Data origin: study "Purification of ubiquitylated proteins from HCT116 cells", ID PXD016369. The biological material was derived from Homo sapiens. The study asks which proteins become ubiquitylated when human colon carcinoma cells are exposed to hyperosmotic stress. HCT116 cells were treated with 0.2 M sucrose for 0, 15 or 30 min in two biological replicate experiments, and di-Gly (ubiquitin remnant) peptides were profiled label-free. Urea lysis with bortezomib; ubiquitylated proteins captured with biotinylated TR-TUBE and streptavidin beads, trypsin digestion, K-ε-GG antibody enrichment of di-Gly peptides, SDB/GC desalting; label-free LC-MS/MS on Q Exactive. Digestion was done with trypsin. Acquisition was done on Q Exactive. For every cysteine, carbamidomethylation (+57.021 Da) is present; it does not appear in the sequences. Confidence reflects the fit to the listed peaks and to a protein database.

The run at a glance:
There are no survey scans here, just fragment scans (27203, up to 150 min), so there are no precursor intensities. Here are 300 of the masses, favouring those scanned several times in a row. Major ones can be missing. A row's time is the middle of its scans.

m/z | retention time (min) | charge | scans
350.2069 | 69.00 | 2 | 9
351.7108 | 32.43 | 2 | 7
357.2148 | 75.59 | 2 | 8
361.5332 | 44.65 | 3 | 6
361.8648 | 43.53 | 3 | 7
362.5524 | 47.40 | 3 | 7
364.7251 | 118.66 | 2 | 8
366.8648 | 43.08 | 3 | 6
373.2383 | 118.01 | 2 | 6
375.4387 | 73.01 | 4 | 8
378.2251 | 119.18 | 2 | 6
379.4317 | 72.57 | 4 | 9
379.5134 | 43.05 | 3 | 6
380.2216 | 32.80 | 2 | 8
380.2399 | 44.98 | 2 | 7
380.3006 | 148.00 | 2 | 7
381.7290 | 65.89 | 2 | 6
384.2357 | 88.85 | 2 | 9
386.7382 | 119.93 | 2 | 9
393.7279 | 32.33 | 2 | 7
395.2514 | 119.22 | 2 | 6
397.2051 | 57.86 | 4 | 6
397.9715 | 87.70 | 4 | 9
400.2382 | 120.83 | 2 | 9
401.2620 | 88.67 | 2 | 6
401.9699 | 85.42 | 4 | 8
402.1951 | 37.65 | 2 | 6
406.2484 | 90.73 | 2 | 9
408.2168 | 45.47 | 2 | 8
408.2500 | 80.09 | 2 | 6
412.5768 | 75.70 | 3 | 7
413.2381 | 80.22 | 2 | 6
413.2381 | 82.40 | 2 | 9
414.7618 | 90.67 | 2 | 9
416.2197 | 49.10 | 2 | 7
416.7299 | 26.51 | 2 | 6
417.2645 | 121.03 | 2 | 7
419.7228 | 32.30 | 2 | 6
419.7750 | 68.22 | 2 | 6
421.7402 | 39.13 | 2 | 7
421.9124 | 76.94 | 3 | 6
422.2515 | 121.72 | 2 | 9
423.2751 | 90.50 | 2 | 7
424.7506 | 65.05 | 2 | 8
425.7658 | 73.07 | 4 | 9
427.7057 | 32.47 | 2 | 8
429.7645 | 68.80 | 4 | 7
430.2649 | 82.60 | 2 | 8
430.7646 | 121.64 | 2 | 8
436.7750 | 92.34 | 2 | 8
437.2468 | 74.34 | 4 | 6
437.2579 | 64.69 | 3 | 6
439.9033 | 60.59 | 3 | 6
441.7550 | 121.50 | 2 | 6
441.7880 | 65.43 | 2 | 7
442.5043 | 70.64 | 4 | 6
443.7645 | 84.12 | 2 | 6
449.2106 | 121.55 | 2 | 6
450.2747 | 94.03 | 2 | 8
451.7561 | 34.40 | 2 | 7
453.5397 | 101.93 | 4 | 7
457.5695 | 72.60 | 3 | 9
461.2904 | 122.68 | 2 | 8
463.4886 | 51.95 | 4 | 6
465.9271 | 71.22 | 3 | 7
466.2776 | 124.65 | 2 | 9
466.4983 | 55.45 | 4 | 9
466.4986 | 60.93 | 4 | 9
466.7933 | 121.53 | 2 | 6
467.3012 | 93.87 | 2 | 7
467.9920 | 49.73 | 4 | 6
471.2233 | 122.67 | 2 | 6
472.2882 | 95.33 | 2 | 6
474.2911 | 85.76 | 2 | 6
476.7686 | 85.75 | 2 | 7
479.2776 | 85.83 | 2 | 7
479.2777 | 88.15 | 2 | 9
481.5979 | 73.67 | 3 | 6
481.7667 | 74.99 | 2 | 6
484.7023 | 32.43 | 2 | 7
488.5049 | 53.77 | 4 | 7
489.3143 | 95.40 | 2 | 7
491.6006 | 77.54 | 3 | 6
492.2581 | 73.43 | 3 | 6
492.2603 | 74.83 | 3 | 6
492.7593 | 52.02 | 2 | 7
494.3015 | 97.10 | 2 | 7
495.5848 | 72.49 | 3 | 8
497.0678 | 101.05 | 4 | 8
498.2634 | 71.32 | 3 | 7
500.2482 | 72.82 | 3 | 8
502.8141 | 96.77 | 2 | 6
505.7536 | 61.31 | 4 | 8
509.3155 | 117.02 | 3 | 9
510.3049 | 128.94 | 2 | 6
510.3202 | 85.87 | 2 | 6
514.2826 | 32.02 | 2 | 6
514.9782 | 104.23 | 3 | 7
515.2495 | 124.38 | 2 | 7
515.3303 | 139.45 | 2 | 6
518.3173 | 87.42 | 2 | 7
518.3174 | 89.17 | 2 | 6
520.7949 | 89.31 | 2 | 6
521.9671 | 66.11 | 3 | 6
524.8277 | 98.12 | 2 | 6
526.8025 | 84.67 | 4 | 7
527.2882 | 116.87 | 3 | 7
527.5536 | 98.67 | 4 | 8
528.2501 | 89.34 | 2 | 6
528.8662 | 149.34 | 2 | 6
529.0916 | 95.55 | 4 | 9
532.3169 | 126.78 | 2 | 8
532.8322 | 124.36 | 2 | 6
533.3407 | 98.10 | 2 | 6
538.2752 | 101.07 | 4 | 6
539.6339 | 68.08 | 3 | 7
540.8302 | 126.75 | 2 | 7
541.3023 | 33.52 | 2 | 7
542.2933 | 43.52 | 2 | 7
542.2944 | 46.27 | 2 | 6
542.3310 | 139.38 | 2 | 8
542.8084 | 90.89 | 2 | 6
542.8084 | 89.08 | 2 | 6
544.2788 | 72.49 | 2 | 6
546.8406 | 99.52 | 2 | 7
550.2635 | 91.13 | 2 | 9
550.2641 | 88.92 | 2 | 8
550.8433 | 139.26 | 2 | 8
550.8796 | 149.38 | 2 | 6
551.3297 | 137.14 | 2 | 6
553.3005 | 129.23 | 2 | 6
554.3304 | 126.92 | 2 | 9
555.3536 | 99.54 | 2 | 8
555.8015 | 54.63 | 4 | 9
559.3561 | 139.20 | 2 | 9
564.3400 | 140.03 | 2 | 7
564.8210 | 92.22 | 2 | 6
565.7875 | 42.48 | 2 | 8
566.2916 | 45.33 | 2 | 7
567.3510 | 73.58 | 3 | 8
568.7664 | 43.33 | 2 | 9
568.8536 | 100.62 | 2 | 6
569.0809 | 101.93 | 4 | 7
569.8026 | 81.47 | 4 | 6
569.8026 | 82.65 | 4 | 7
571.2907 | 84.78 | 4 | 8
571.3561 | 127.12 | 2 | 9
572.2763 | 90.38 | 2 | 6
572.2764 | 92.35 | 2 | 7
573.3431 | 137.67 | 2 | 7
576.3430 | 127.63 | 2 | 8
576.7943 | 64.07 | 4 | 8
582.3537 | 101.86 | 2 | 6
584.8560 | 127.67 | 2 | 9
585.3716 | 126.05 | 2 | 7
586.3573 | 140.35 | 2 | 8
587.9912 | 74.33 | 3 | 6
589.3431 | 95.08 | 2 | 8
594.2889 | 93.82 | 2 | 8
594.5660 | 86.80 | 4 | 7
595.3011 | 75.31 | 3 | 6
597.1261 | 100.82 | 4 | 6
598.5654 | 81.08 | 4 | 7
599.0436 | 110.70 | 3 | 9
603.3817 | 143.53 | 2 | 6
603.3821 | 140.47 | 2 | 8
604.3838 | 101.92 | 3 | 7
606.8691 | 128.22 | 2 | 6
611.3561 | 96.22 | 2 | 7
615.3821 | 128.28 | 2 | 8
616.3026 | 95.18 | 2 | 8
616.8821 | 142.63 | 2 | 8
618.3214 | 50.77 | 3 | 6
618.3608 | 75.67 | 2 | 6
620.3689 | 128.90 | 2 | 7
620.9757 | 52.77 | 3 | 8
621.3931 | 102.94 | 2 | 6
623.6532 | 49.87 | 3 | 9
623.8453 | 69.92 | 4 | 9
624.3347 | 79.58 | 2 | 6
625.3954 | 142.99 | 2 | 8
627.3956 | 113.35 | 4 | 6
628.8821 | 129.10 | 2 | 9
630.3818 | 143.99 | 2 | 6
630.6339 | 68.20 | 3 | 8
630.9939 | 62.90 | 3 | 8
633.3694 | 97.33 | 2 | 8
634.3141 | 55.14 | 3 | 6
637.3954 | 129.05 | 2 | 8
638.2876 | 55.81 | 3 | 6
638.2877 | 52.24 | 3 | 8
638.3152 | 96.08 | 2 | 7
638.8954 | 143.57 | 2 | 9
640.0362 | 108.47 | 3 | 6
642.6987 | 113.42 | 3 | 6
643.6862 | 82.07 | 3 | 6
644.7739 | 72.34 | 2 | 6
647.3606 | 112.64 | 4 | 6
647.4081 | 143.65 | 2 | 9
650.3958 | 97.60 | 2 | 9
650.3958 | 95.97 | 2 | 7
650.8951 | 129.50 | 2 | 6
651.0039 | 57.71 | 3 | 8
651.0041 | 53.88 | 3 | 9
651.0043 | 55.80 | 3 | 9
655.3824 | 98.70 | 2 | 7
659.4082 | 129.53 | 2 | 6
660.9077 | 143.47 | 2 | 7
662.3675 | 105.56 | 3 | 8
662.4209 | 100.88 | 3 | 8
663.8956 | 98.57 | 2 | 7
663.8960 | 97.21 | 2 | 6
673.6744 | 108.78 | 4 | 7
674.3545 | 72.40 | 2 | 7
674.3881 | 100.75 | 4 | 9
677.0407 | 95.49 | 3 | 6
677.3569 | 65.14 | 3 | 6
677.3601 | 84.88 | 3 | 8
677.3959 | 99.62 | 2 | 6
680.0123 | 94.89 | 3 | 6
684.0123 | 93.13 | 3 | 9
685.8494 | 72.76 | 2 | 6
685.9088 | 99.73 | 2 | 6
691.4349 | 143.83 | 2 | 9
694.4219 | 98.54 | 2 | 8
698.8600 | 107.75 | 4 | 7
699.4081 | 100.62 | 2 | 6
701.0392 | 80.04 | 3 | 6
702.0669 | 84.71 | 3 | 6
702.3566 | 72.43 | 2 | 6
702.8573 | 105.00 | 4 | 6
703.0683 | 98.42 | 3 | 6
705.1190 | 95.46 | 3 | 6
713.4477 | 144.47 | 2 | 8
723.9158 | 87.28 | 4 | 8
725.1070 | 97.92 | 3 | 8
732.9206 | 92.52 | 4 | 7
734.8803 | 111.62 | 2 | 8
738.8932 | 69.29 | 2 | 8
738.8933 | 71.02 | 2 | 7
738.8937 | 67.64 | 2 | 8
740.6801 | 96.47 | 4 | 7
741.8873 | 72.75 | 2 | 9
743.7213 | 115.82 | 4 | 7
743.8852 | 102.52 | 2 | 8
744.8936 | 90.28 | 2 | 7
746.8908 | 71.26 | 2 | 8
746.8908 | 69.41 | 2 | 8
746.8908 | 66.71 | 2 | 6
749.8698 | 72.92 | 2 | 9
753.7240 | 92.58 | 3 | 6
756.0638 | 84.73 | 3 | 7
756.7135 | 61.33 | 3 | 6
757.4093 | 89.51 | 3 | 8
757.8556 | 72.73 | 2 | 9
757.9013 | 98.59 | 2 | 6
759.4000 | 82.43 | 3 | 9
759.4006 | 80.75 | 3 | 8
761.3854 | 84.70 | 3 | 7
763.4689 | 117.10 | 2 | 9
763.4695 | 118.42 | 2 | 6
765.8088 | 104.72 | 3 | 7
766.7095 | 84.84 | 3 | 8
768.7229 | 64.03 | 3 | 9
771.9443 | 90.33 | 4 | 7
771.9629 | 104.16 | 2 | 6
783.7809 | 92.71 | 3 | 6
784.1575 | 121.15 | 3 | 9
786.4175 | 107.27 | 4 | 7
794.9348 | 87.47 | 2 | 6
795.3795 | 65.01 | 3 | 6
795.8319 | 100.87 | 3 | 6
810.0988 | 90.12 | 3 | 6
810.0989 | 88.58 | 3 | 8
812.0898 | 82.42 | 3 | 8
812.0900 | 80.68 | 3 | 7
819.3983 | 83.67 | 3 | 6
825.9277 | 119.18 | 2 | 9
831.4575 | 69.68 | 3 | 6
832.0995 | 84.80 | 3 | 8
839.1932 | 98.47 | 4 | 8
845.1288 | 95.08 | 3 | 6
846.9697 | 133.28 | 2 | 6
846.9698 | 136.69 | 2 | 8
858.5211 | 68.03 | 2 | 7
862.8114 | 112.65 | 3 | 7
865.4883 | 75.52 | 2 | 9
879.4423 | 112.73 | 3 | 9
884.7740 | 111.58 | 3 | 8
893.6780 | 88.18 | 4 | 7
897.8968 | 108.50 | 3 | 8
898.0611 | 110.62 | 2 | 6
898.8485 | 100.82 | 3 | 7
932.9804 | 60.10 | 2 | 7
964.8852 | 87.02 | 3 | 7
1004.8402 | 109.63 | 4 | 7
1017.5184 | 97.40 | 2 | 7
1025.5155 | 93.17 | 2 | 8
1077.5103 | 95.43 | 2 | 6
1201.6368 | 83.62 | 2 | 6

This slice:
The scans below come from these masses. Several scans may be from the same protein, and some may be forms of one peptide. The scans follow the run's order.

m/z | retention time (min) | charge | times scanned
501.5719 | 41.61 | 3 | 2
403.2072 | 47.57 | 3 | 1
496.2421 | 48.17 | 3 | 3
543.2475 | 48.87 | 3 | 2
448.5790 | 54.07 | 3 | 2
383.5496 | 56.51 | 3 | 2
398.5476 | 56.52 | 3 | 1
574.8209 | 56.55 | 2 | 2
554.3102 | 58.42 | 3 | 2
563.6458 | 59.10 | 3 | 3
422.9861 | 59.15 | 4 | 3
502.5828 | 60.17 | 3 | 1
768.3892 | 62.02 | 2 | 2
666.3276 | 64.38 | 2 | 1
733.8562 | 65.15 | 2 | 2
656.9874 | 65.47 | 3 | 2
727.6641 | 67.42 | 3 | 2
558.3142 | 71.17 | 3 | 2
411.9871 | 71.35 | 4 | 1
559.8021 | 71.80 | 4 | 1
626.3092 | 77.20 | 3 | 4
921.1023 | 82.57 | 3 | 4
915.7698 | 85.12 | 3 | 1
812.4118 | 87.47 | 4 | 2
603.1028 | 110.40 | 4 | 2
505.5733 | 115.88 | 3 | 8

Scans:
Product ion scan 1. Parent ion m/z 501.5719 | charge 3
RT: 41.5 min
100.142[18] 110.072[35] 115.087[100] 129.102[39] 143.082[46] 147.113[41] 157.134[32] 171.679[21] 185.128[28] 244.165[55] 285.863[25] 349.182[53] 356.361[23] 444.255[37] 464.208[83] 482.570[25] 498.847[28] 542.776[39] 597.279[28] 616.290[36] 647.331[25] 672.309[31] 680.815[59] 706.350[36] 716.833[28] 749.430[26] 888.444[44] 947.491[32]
ID: AAEM[+15.9949]HQLK[+114.0429]DSSR
How sure: very strong, 99%
Next best: nothing close
Source protein: Solute carrier organic anion transporter family member 4A1 (SLCO4A1, Q96BD0)
Peak labels: Imm-H at 110.072, a2 at 115.087, b2 at 143.082, y3 at 349.182, y4 at 464.208, y8++ at 542.776, y9++ at 616.290, y10-NH3++ at 672.309, y10++ at 680.815, y5 at 706.350, y7 at 947.491

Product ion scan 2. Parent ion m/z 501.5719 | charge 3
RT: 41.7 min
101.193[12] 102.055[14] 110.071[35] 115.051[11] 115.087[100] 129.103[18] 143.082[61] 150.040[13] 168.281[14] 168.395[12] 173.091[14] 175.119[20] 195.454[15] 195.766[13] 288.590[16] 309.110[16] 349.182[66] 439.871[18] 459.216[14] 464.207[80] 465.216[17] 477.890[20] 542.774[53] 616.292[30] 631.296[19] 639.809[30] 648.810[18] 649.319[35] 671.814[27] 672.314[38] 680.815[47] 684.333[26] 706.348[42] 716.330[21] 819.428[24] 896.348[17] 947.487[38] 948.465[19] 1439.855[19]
Same precursor as scan 1 and at about the same time. Recurring here: that scan's b2, y3, y4, y5, y7, y8++, y9++ and y10++.
ID: AAEM[+15.9949]HQLK[+114.0429]DSSR
How sure: very strong, 99%
Next best: nothing close
Source protein: Solute carrier organic anion transporter family member 4A1 (SLCO4A1, Q96BD0)
Peak labels: Imm-E at 102.055, Imm-H at 110.071, a2 at 115.087, b2 at 143.082, y1 at 175.119, y3 at 349.182, y4 at 464.207, y11+++ at 477.890, y8++ at 542.774, y9++ at 616.292, y10-H2O++ at 671.814, y10-NH3++ at 672.314, y10++ at 680.815, y11-CH4SO++ at 684.333, y5 at 706.348, y11++ at 716.330, y6 at 819.428, y7 at 947.487

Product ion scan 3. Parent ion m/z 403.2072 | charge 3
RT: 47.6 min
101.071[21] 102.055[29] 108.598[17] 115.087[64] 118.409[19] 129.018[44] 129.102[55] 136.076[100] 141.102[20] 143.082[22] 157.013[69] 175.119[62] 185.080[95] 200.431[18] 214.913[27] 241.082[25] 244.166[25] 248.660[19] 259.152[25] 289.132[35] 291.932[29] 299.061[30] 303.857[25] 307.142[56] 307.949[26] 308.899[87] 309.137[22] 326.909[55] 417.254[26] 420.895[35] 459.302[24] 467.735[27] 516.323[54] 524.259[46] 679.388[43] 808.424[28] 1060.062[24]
ID: AAQEEYVK[+114.0429]R
How sure: very strong, 99%
Next best: nothing close
Source protein: Fructose-bisphosphate aldolase A (ALDOA, P04075)
Peak labels: Imm-Q at 101.071, Imm-E at 102.055, a2 at 115.087, Imm-Y at 136.076, b2 at 143.082, y1 at 175.119, y2 at 417.254, y3 at 516.323, y7-H2O++ at 524.259, y4 at 679.388, y5 at 808.424

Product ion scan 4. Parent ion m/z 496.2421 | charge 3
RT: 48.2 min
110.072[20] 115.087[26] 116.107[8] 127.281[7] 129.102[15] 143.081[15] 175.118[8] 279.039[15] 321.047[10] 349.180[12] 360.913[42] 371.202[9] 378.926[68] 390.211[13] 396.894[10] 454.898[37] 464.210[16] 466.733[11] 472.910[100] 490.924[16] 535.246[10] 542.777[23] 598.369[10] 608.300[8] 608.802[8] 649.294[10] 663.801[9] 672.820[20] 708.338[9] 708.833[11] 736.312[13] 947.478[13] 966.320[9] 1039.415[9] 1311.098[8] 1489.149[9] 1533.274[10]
Compared with scan 1, the neutral mass is about 15.99 Da lighter. Shared peaks include that scan's b2, y3, y4, y7 and y8++. Shifted by that mass, divided by the ion's charge: scan 1's y9++ to 608.300, y10++ to 672.820.
ID: AAEMHQLK[+114.0429]DSSR
How sure: very strong, 99%
Next best: nothing close
Source protein: Solute carrier organic anion transporter family member 4A1 (SLCO4A1, Q96BD0)
Peak labels: Imm-H at 110.072, a2 at 115.087, b2 at 143.081, y1 at 175.118, y3 at 349.180, y4 at 464.210, y8++ at 542.777, y9++ at 608.300, y9++ M+1 at 608.802, y10++ at 672.820, y11++ at 708.338, y7 at 947.478

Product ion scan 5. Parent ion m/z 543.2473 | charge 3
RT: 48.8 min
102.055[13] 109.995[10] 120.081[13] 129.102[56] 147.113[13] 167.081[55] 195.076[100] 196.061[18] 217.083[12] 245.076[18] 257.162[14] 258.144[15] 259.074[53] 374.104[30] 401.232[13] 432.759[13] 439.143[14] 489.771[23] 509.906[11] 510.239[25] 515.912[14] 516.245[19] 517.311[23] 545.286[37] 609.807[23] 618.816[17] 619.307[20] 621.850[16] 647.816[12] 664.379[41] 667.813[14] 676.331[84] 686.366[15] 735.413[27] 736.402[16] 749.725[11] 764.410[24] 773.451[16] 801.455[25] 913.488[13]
ID: EM[+15.9949]DEEDKAFK[+114.0429]QK
How sure: very strong, 99%
Next best: nothing close
Source protein: Translation machinery-associated protein 7 (TMA7, Q9Y2S6)
Peak labels: a1 at 102.055, Imm-F at 120.081, y1-H2O at 129.102, y1 at 147.113, int(DE-CO) at 217.083, int(DE) at 245.076, y2-H2O at 257.162, y2-NH3 at 258.144, b2-H2O at 259.074, b3-H2O at 374.104, y7++ at 489.771, y3 at 517.311, y8-H2O++ at 545.286, y9-H2O++ at 609.807, y9++ at 618.816, y4 at 664.379, y10-NH3++ at 667.813, y10++ at 676.331, y5 at 735.413

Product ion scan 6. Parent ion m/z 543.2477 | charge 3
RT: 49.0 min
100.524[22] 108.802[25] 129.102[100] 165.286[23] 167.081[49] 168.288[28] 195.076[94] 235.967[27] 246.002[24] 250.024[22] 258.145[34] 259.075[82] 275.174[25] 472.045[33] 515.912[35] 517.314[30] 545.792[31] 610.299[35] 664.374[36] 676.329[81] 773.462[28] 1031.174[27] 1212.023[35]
The same precursor as scan 5 and at about the same time. Recurring here: scan 5's y3, y4 and y10++.
ID: EM[+15.9949]DEEDKAFK[+114.0429]QK
How sure: strong, 90%
Next best: nothing close
Source protein: Translation machinery-associated protein 7 (TMA7, Q9Y2S6)
Peak labels: y1-H2O at 129.102, y2-NH3 at 258.145, b2-H2O at 259.075, y2 at 275.174, y3 at 517.314, y9-NH3++ at 610.299, y4 at 664.374, y10++ at 676.329

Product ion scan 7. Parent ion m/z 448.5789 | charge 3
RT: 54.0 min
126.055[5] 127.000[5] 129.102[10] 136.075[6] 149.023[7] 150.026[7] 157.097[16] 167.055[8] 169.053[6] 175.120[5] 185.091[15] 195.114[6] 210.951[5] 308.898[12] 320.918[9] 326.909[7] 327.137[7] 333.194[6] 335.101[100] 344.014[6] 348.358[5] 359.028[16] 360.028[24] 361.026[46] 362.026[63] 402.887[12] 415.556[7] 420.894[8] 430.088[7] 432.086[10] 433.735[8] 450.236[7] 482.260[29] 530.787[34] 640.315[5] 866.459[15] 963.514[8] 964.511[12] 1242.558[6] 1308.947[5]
ID: VPSPPPGHK[+114.0429]WK
How sure: strong, 90%
Next best: nothing close
Source protein: DNA topoisomerase 1 (TOP1, P11387)
Peak labels: y1-H2O at 129.102, y2 at 333.194, y10+++ at 415.556, y6++ at 433.735, y7++ at 482.260, y8++ at 530.787, y6 at 866.459, y7 at 963.514

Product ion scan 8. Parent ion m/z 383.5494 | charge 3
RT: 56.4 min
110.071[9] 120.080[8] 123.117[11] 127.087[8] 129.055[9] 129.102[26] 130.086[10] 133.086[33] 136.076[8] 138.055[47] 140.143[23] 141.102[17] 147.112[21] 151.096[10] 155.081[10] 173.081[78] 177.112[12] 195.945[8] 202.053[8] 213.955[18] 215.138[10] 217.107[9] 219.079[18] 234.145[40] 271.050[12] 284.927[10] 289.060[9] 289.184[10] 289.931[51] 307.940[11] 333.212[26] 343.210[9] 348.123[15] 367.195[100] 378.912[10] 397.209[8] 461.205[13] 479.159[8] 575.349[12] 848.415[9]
ID: AM[+15.9949]ELLK[+114.0429]VSK
How sure: very strong, 99%
Next best: nothing close
Source protein: Large ribosomal subunit protein eL36 (RPL36, Q9Y3U8)
Peak labels: y1-H2O at 129.102, y1-NH3 at 130.086, y1 at 147.112, b2-CH4SO at 155.081, b2 at 219.079, y2 at 234.145, y3 at 333.212, b3 at 348.123, b4-CH4SO at 397.209, b4 at 461.205, y4 at 575.349

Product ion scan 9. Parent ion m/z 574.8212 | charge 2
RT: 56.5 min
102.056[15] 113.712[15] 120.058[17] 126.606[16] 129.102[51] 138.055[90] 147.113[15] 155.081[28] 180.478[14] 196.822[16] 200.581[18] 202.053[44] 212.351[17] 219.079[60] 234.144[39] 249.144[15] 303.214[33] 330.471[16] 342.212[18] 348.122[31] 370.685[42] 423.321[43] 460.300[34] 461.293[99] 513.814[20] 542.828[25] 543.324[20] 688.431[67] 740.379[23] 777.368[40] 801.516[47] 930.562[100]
The same neutral mass as scan 8, at another charge and at about the same time. Recurring here: scan 8's b2, b3, y1 and y2.
ID: AM[+15.9949]ELLK[+114.0429]VSK
How sure: very strong, 99%
Next best: nothing close
Source protein: Large ribosomal subunit protein eL36 (RPL36, Q9Y3U8)
Peak labels: Imm-E at 102.056, y1-H2O at 129.102, y1 at 147.113, b2-CH4SO at 155.081, b2 at 219.079, y2 at 234.144, b3 at 348.122, y5 at 688.431, y6 at 801.516, y7 at 930.562

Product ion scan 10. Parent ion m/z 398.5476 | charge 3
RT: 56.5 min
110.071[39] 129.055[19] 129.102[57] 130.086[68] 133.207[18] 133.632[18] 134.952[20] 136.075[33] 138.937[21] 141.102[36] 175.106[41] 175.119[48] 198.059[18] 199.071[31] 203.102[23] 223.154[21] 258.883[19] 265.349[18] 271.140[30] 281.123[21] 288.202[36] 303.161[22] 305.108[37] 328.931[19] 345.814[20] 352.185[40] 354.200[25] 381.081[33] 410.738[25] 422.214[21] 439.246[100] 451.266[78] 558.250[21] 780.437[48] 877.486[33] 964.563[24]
ID: TTNPSK[+114.0429]YIR
How sure: very strong, 99%
Next best: nothing close
Source protein: Coatomer subunit gamma-1 (COPG1, Q9Y678)
Peak labels: Imm-Y at 136.075, a2 at 175.106, y1 at 175.119, b2 at 203.102, y2 at 288.202, y6++ at 439.246, y3 at 451.266, y5 at 780.437, y6 at 877.486

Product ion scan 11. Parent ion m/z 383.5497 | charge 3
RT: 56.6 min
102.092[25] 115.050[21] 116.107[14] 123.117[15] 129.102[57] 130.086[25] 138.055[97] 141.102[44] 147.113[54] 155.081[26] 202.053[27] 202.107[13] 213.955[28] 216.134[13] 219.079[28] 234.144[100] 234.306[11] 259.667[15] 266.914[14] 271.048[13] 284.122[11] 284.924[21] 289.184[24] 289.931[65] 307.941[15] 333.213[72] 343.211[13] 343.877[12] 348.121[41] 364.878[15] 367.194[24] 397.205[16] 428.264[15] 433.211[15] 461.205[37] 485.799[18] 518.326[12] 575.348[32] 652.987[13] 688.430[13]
The same neutral mass as scan 9, in a different charge state and at about the same time. The peaks in common include that scan's b2, b3, y1, y2 and y5.
ID: AM[+15.9949]ELLK[+114.0429]VSK
How sure: very strong, 99%
Next best: nothing close
Source protein: Large ribosomal subunit protein eL36 (RPL36, Q9Y3U8)
Peak labels: y1-H2O at 129.102, y1-NH3 at 130.086, y1 at 147.113, b2-CH4SO at 155.081, y2-H2O at 216.134, b2 at 219.079, y2 at 234.144, b3-CH4SO at 284.122, y3 at 333.213, b3 at 348.121, b4-CH4SO at 397.205, a4 at 433.211, b4 at 461.205, y4 at 575.348, y5 at 688.430

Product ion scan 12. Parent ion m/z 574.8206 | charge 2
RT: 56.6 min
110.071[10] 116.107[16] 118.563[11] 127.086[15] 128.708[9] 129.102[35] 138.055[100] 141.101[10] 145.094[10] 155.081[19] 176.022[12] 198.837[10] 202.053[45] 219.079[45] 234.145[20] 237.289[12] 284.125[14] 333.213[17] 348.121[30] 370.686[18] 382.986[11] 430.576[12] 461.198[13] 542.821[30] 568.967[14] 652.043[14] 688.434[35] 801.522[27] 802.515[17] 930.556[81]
Same neutral mass as scan 8, at another charge and at about the same time. The peaks in common include that scan's b2, b3, y2 and y3.
ID: AM[+15.9949]ELLK[+114.0429]VSK
How sure: very strong, 99%
Next best: nothing close
Source protein: Large ribosomal subunit protein eL36 (RPL36, Q9Y3U8)
Peak labels: y1-H2O at 129.102, b2-CH4SO at 155.081, b2 at 219.079, y2 at 234.145, b3-CH4SO at 284.125, y3 at 333.213, b3 at 348.121, p-CH4SO++ at 542.821, y5 at 688.434, y6 at 801.522, y7 at 930.556

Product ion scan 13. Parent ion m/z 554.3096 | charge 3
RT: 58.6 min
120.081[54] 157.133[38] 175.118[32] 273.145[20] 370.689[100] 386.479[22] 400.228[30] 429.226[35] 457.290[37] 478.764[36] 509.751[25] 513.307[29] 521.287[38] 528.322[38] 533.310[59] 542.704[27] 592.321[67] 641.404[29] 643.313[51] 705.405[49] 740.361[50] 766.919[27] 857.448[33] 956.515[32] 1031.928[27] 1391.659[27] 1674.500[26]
ID: KREELSNVLAAM[+15.9949]RK
How sure: strong, 90%
Next best: nothing close
Source protein: Large ribosomal subunit protein eL36 (RPL36, Q9Y3U8)
Peak labels: b7++ at 429.226, y4-CH4SO at 457.290, b8++ at 478.764, y4 at 521.287, y5-CH4SO at 528.322, y5 at 592.321, y6 at 705.405, y13++ at 766.919, b7 at 857.448, b8 at 956.515

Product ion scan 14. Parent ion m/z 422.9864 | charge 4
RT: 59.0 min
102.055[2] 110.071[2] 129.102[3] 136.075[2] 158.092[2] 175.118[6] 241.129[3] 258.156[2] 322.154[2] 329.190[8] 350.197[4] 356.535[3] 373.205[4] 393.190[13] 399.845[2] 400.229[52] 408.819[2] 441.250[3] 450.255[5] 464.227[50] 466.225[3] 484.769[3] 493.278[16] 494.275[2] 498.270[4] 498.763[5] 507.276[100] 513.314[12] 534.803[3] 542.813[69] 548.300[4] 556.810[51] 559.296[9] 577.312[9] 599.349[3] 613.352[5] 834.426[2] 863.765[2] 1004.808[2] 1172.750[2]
ID: RKREELSNVLAAM[+15.9949]R
How sure: very strong, 99%
Next best: nothing close
Source protein: Large ribosomal subunit protein eL36 (RPL36, Q9Y3U8)
Peak labels: Imm-E at 102.055, y1-NH3 at 158.092, y1 at 175.118, y2-CH4SO at 258.156, y2 at 322.154, y3-CH4SO at 329.190, b5++ at 350.197, y3 at 393.190, y4-CH4SO at 400.229, b7-H2O++ at 441.250, b7++ at 450.255, y4 at 464.227, b8-H2O++ at 498.270, b8-NH3++ at 498.763, b8++ at 507.276, y5-CH4SO at 513.314, b9-NH3++ at 548.300, b9++ at 556.810, y5 at 577.312, b10++ at 613.352

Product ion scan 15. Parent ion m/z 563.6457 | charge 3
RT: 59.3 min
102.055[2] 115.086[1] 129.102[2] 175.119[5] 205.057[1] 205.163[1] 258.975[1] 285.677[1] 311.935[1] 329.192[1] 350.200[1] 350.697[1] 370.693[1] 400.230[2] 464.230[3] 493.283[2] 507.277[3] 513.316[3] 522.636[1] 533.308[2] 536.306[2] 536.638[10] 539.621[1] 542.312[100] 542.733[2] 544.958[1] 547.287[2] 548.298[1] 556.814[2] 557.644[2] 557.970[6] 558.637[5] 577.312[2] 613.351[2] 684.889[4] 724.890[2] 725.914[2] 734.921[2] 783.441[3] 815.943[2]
The same neutral mass as scan 14, in a different charge state and at about the same time. Shared peaks include that scan's b5++, b8++, b9++, b10++, y1, y4 and y5.
ID: RKREELSNVLAAM[+15.9949]R
How sure: strong, 90%
Next best: nothing close
Source protein: Large ribosomal subunit protein eL36 (RPL36, Q9Y3U8)
Peak labels: Imm-E at 102.055, y1 at 175.119, b4++ at 285.677, y3-CH4SO at 329.192, b5++ at 350.200, y4-CH4SO at 400.230, y4 at 464.230, b8++ at 507.277, y5-CH4SO at 513.316, p-CH4SO+++ at 542.312, b9-NH3++ at 548.298, b9++ at 556.814, p-H2O+++ at 557.644, p-NH3+++ at 557.970, y5 at 577.312, b10++ at 613.351

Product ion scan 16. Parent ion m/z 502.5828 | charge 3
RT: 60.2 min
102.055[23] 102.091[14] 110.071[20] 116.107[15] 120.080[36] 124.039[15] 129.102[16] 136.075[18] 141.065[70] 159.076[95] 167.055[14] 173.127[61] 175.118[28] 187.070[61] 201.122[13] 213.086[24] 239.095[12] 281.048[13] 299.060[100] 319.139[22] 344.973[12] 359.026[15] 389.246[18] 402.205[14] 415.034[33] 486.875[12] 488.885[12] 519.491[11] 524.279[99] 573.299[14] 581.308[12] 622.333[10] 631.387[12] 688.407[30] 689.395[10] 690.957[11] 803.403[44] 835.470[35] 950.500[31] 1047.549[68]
ID: GEASNPDFGK[+114.0429]TIR
How sure: very strong, 99%
Next best: nothing close
Source protein: Solute carrier organic anion transporter family member 4A1 (SLCO4A1, Q96BD0)
Peak labels: Imm-E at 102.055, Imm-F at 120.080, a2 at 159.076, y1 at 175.118, b2 at 187.070, int(PD) at 213.086, y3 at 389.246, y8++ at 524.279, y9++ at 581.308, y4 at 631.387, y5 at 688.407, y6 at 835.470, y7 at 950.500, y8 at 1047.549

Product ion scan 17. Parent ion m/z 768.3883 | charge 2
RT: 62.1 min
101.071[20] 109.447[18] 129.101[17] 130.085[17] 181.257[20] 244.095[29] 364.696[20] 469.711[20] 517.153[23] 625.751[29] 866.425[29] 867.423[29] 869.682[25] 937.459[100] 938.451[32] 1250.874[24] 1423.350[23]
ID: ENLK[+114.0429]AAQEEYVK
How sure: strong, 90%
Next best: nothing close
Source protein: Fructose-bisphosphate aldolase A (ALDOA, P04075)
Peak labels: Imm-Q at 101.071, y1-H2O at 129.101, y1-NH3 at 130.085, b2 at 244.095, y7 at 866.425, y7 M+1 at 867.423, y8 at 937.459

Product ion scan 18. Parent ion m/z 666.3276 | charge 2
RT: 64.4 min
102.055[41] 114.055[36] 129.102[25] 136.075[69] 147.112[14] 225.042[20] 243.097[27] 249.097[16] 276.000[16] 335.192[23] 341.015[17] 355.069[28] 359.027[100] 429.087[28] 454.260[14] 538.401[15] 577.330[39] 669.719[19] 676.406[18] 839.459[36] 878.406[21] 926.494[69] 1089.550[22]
ID: [+42.0106]-AEYSYVK[+114.0429]STK
How sure: very strong, 99%
Next best: nothing close
Source protein: Protein FRG1 (FRG1, Q14331)
Peak labels: Imm-E at 102.055, b1 at 114.055, y1-H2O at 129.102, Imm-Y at 136.075, y1 at 147.112, b2 at 243.097, y3 at 335.192, y4 at 577.330, y6 at 839.459, y7 at 926.494, y8 at 1089.550

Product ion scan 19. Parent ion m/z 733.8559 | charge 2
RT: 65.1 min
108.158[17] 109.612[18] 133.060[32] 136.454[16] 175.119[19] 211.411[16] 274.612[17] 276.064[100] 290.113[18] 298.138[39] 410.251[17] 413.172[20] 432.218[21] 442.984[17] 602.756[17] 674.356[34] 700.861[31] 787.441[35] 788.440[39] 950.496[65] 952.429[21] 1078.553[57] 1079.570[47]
ID: DCIQYIK[+114.0429]EQR
How sure: very strong, 99%
Next best: nothing close
Source protein: Structural maintenance of chromosomes protein 1A (SMC1A, Q14683)
Peak labels: y1 at 175.119, b2 at 276.064, y3 at 432.218, y4 at 674.356, y5 at 787.441, y6 at 950.496, y7 at 1078.553

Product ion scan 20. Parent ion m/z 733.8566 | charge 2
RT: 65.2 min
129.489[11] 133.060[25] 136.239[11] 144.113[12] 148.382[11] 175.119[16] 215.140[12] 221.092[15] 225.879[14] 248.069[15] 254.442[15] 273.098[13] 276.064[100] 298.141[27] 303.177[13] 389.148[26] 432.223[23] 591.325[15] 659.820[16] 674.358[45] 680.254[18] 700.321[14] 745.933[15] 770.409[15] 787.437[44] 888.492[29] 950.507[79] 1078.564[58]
Same precursor as scan 19 and at about the same time. Shared peaks include that scan's b2, y1, y3, y4, y5, y6 and y7.
ID: DCIQYIK[+114.0429]EQR
How sure: very strong, 99%
Next best: nothing close
Source protein: Structural maintenance of chromosomes protein 1A (SMC1A, Q14683)
Peak labels: y1 at 175.119, a2 at 248.069, b2 at 276.064, y2 at 303.177, b3 at 389.148, y3 at 432.223, y4 at 674.358, y5-NH3 at 770.409, y5 at 787.437, y6 at 950.507, y7 at 1078.564

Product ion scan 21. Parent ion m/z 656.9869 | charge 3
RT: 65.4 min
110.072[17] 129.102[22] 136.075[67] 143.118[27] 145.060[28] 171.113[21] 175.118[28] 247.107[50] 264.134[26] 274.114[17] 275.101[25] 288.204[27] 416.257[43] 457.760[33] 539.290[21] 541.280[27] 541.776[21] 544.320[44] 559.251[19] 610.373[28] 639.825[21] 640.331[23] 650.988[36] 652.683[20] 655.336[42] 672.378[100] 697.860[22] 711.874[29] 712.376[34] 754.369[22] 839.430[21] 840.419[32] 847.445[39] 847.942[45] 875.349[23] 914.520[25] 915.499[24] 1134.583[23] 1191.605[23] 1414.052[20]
ID: QYGLDNSGGYK[+114.0429]QQQLR
How sure: very strong, 99%
Next best: nothing close
Source protein: Zinc finger-containing ubiquitin peptidase 1 (ZUP1, Q96AP4)
Peak labels: Imm-Y at 136.075, int(GL-CO) at 143.118, int(SG) at 145.060, int(GL) at 171.113, y1 at 175.118, a2 at 264.134, b2-H2O at 274.114, b2-NH3 at 275.101, y2 at 288.204, y3 at 416.257, y6++ at 457.760, y7++ at 539.290, y4 at 544.320, b5-H2O at 559.251, y10++ at 639.825, y10++ M+1 at 640.331, p-H2O+++ at 650.988, y5 at 672.378, y12++ at 754.369, y14++ at 839.430, b9-NH3 at 875.349, y6 at 914.520, y8 at 1134.583, y9 at 1191.605

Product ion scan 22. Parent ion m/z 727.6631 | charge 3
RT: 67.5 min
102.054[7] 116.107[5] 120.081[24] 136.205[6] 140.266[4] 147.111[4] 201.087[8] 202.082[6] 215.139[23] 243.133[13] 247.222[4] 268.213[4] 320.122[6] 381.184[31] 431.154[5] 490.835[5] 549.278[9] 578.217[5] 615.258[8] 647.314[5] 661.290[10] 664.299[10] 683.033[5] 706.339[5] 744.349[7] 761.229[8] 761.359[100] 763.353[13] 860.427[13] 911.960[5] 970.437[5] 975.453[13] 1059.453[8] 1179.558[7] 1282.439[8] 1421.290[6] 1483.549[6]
ID: LENSTQAEEGFDVPDCK[+114.0429]K
How sure: very strong, 98%
Next best: nothing close
Source protein: E3 ubiquitin-protein ligase Mdm2 (MDM2, Q00987)
Peak labels: Imm-E at 102.054, Imm-F at 120.081, y1 at 147.111, int(AE) at 201.087, int(NS) at 202.082, a2 at 215.139, b2 at 243.133, int(GFD) at 320.122, y5++ at 381.184, y3 at 549.278, int(PDCK[+114.0429]) at 615.258, y4 at 664.299, b7 at 744.349, y5 at 761.359, y6 at 860.427, y7 at 975.453, b10 at 1059.453

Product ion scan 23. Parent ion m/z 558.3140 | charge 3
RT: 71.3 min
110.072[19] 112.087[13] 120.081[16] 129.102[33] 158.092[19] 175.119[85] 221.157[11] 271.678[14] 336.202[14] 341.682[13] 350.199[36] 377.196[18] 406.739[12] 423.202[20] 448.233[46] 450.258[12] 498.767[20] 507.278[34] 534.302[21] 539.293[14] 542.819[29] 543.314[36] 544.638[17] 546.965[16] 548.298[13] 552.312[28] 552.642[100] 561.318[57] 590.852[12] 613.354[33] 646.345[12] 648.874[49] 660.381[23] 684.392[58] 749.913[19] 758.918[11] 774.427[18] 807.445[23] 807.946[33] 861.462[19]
Against scan 15, this peptide measures about 16.00 Da lighter. Shared peaks include scan 15's b5++, b8++, b10++ and y1. Shifted by that mass: that scan's y4 to 448.233, y5 to 561.318.
ID: RKREELSNVLAAMR
How sure: very strong, 99%
Next best: nothing close
Source protein: Large ribosomal subunit protein eL36 (RPL36, Q9Y3U8)
Peak labels: Imm-R-NH3 at 112.087, y1-NH3 at 158.092, y1 at 175.119, b3++ at 221.157, b5-NH3++ at 341.682, b5++ at 350.199, y3 at 377.196, b6++ at 406.739, y4 at 448.233, b7++ at 450.258, b8-NH3++ at 498.767, b8++ at 507.278, b9-NH3++ at 548.298, p-H2O+++ at 552.312, p-NH3+++ at 552.642, y5 at 561.318, b10++ at 613.354, b11++ at 648.874, y6 at 660.381, b12++ at 684.392, b13++ at 749.913, y13++ at 758.918, y7 at 774.427, y8 at 861.462

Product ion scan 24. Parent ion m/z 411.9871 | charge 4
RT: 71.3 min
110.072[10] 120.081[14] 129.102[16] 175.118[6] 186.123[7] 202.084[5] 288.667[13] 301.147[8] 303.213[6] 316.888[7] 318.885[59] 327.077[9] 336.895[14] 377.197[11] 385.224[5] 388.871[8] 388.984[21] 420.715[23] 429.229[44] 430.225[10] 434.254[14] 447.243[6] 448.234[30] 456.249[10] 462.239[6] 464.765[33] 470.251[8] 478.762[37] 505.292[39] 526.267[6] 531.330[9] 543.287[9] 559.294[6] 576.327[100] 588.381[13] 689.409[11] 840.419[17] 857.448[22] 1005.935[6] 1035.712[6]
Compared with scan 13, this peptide measures about 15.99 Da lighter. The peaks in common include scan 13's b7, b7++ and b8++. Shifted by that mass: that scan's y4 to 505.292, y5 to 576.327, y6 to 689.409.
ID: KREELSNVLAAMRK
How sure: very strong, 99%
Next best: nothing close
Source protein: Large ribosomal subunit protein eL36 (RPL36, Q9Y3U8)
Peak labels: y1-H2O at 129.102, int(SN) at 202.084, y5++ at 288.667, y2 at 303.213, b7-NH3++ at 420.715, b7++ at 429.229, int(AAMR) at 430.225, y3 at 434.254, b8-NH3++ at 470.251, b8++ at 478.762, y4 at 505.292, b4-NH3 at 526.267, b4 at 543.287, y5-NH3 at 559.294, y5 at 576.327, y6 at 689.409, b7-NH3 at 840.419, b7 at 857.448

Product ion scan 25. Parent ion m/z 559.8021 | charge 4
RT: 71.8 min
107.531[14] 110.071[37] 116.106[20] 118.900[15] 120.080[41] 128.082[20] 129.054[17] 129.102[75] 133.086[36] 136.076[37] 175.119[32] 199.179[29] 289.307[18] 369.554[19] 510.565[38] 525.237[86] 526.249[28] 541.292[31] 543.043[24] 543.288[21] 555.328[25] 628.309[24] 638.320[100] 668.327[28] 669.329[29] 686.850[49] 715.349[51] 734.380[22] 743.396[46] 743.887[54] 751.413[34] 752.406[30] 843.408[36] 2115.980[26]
ID: HATTNLLLSSLK[+114.0429]QSSASHAR
How sure: strong, 90%
Next best: nothing close
Source protein: Coiled-coil domain-containing protein 71 (CCDC71, Q8IV32)
Peak labels: Imm-H at 110.071, y1 at 175.119, b5 at 525.237, y5 at 541.292, y6 at 628.309, b6 at 638.320, y12++ at 686.850, y7 at 715.349, b7-NH3 at 734.380, y13++ at 743.396, b7 at 751.413, b13-H2O++ at 752.406, y8 at 843.408

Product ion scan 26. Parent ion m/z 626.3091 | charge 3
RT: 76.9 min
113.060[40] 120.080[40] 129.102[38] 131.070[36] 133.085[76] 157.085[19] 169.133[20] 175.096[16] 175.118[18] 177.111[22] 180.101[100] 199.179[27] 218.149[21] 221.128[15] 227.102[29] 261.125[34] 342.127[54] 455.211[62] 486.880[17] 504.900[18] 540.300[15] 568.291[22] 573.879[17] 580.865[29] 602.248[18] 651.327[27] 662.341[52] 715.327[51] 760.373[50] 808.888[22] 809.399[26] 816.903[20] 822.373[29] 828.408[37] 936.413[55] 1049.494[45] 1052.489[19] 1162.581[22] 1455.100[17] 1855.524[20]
ID: IM[+15.9949]PEDIIINCSK[+114.0429]DAK
How sure: very strong, 99%
Next best: nothing close
Source protein: DNA topoisomerase 1 (TOP1, P11387)
Peak labels: y1-H2O at 129.102, y2 at 218.149, b2 at 261.125, int(PED) at 342.127, int(PEDI) at 455.211, int(PEDII) at 568.291, b5 at 602.248, b6-CH4SO at 651.327, y5 at 662.341, b6 at 715.327, y12++ at 760.373, y13++ at 808.888, y6 at 822.373, b7 at 828.408, y7 at 936.413, y8 at 1049.494, y9 at 1162.581

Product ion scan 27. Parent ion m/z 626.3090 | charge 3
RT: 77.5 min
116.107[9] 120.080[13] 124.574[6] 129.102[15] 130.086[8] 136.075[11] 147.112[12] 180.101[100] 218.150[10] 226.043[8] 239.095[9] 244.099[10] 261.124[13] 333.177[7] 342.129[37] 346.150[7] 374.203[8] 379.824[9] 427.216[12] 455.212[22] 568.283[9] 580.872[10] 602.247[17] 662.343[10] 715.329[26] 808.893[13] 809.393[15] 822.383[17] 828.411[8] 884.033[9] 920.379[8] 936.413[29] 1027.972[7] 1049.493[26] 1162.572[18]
Same precursor as scan 26. Shared peaks include scan 26's b7, y2, y5, y6, y7, y8, y9 and y13++.
ID: IM[+15.9949]PEDIIINCSK[+114.0429]DAK
How sure: very strong, 99%
Next best: nothing close
Source protein: DNA topoisomerase 1 (TOP1, P11387)
Peak labels: y1-H2O at 129.102, y1-NH3 at 130.086, y1 at 147.112, y2 at 218.150, b2 at 261.124, y3 at 333.177, int(PED) at 342.129, int(PEDI) at 455.212, b5 at 602.247, y5 at 662.343, b6 at 715.329, y13++ at 808.893, y13++ M+1 at 809.393, y6 at 822.383, b7 at 828.411, y7 at 936.413, y8 at 1049.493, y9 at 1162.572

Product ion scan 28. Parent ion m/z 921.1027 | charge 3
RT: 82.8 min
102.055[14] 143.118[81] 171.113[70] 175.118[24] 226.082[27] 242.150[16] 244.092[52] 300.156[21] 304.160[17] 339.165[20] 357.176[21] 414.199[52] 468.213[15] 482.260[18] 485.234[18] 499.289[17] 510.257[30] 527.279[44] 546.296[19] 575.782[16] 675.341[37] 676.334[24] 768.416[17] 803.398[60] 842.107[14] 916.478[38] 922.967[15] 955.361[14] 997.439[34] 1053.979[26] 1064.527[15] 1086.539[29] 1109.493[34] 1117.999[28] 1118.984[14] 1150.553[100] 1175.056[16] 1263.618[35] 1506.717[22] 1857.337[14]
ID: AVENIQINEEDNEISM[+15.9949]LQEK[+114.0429]ER
How sure: very strong, 99%
Next best: nothing close
Source protein: Kit ligand (KITLG, P21583)
Peak labels: Imm-E at 102.055, a2 at 143.118, b2 at 171.113, y1 at 175.118, int(EN-H2O) at 226.082, int(IQ) at 242.150, int(EN) at 244.092, b3 at 300.156, y2 at 304.160, int(ENI-H2O) at 339.165, int(ENI) at 357.176, b4 at 414.199, int(ENIQ) at 485.234, a5 at 499.289, b5-NH3 at 510.257, b5 at 527.279, y3 at 546.296, y8++ at 575.782, y4 at 675.341, b7 at 768.416, y5 at 803.398, y6 at 916.478, y15++ at 997.439, y16++ at 1053.979, y17-NH3++ at 1109.493, y17++ at 1117.999, y8 at 1150.553, y9 at 1263.618, y11 at 1506.717

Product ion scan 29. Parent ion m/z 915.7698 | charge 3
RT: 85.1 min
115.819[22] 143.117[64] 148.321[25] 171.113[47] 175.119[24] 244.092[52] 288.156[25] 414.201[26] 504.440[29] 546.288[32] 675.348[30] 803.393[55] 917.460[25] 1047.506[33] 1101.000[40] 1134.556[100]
Against scan 28, this peptide measures about 16.00 Da lighter. Recurring here: that scan's b2, b4, y1, y4 and y5. Shifted by that mass: scan 28's y8 to 1134.556.
ID: AVENIQINEEDNEISMLQEK[+114.0429]ER
How sure: strong, 90%
Next best: nothing close
Source protein: Kit ligand (KITLG, P21583)
Peak labels: a2 at 143.117, b2 at 171.113, y1 at 175.119, int(EN) at 244.092, b4 at 414.201, y4 at 675.348, y5 at 803.393, y7 at 1047.506, y17-H2O++ at 1101.000, y8 at 1134.556

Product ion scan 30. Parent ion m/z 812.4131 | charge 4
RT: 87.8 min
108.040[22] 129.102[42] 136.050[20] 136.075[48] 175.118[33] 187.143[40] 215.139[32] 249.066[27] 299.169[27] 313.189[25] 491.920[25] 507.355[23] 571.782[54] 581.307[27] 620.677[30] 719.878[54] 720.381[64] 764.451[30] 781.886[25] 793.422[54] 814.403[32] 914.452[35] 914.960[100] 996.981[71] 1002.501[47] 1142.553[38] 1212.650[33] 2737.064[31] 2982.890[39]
ID: NALKQETEVELYNEFPEPIK[+114.0429]LDKNDR
How sure: weak, 45%
Next best: NALKQETEVELYNEFPEPIKLDK[+114.0429]NDR (weak, 40%)
Source protein: Ras-related protein Rab-7a (RAB7A, P51149)
Peak labels under the best match: Imm-Y at 136.075, y1 at 175.118, b3 at 299.169, b10++ at 571.782, y11++ at 719.878, y11++ M+1 at 720.381, y12++ at 793.422, b8 at 914.452, y14++ at 914.960, b10 at 1142.553, y9 at 1212.650

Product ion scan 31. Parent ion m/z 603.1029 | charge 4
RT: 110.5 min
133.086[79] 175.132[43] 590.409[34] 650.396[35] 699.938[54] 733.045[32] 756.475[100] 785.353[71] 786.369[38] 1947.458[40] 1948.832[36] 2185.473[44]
ID: THM[+15.9949]LTNAILVQQIIKNITTLK
How sure: weak, 60%
Next best: nothing close
Source protein: Testis-expressed protein 10 (TEX10, Q9NXF1), if the peptide is right
Peak labels: y11++ at 650.396, y12++ at 699.938, y13++ at 756.475, b7 at 785.353

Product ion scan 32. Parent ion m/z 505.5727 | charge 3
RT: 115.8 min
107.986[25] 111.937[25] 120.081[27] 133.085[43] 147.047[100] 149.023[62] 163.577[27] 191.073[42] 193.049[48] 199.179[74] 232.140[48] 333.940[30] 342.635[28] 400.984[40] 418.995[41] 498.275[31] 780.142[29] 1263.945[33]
ID: no confident match

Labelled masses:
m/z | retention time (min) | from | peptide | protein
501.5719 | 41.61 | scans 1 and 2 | AAEM[+15.9949]HQLK[+114.0429]DSSR | SLCO4A1
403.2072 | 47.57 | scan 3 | AAQEEYVK[+114.0429]R | ALDOA
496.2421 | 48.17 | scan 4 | AAEMHQLK[+114.0429]DSSR | SLCO4A1
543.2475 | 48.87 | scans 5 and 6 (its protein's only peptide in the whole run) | EM[+15.9949]DEEDKAFK[+114.0429]QK | TMA7 (rests on one peptide)
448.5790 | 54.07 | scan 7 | VPSPPPGHK[+114.0429]WK | TOP1
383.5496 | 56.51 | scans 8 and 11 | AM[+15.9949]ELLK[+114.0429]VSK | RPL36
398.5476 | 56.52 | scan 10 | TTNPSK[+114.0429]YIR | COPG1
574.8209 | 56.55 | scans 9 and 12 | AM[+15.9949]ELLK[+114.0429]VSK | RPL36
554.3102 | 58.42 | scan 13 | KREELSNVLAAM[+15.9949]RK | RPL36
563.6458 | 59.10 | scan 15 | RKREELSNVLAAM[+15.9949]R | RPL36
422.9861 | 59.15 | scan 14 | RKREELSNVLAAM[+15.9949]R | RPL36
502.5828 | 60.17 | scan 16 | GEASNPDFGK[+114.0429]TIR | SLCO4A1
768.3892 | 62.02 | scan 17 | ENLK[+114.0429]AAQEEYVK | ALDOA
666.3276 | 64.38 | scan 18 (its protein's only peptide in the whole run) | [+42.0106]-AEYSYVK[+114.0429]STK | FRG1 (rests on one peptide)
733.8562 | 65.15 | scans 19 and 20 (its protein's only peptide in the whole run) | DCIQYIK[+114.0429]EQR | SMC1A (rests on one peptide)
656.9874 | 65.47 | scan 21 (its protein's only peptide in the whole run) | QYGLDNSGGYK[+114.0429]QQQLR | ZUP1 (rests on one peptide)
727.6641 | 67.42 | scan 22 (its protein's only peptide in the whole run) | LENSTQAEEGFDVPDCK[+114.0429]K | MDM2 (rests on one peptide)
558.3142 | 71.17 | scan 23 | RKREELSNVLAAMR | RPL36
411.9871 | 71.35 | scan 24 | KREELSNVLAAMRK | RPL36
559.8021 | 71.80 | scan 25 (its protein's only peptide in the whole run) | HATTNLLLSSLK[+114.0429]QSSASHAR | CCDC71 (rests on one peptide)
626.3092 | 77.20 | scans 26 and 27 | IM[+15.9949]PEDIIINCSK[+114.0429]DAK | TOP1
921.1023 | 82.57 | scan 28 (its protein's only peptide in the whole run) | AVENIQINEEDNEISM[+15.9949]LQEK[+114.0429]ER | KITLG (rests on one peptide)
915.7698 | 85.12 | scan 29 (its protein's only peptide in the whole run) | AVENIQINEEDNEISMLQEK[+114.0429]ER | KITLG (rests on one peptide)
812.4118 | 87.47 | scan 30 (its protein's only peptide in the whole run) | NALKQETEVELYNEFPEPIK[+114.0429]LDKNDR (site uncertain) | RAB7A (rests on one peptide)
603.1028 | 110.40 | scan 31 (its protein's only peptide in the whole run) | THM[+15.9949]LTNAILVQQIIKNITTLK (uncertain) | TEX10, if the peptide is right (rests on one peptide)
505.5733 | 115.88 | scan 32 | unknown | -

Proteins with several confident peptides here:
- Scans 1, 2, 4 and 16: 2 peptides of Solute carrier organic anion transporter family member 4A1 (SLCO4A1, Q96BD0). These scans cover residues 346-370 of its 722 residues.
- Scans 3 and 17: 2 peptides of Fructose-bisphosphate aldolase A (ALDOA, P04075). These scans cover residues 319-331 of its 364 residues.
- Scans 7, 26 and 27: 2 peptides of DNA topoisomerase 1 (TOP1, P11387). These scans cover residues 377-402 of its 765 residues.
- Scans 8, 9, 11, 12, 13, 14, 15, 23 and 24: 3 peptides of Large ribosomal subunit protein eL36 (RPL36, Q9Y3U8). These scans cover residues 57-65 and 85-99 of its 105 residues.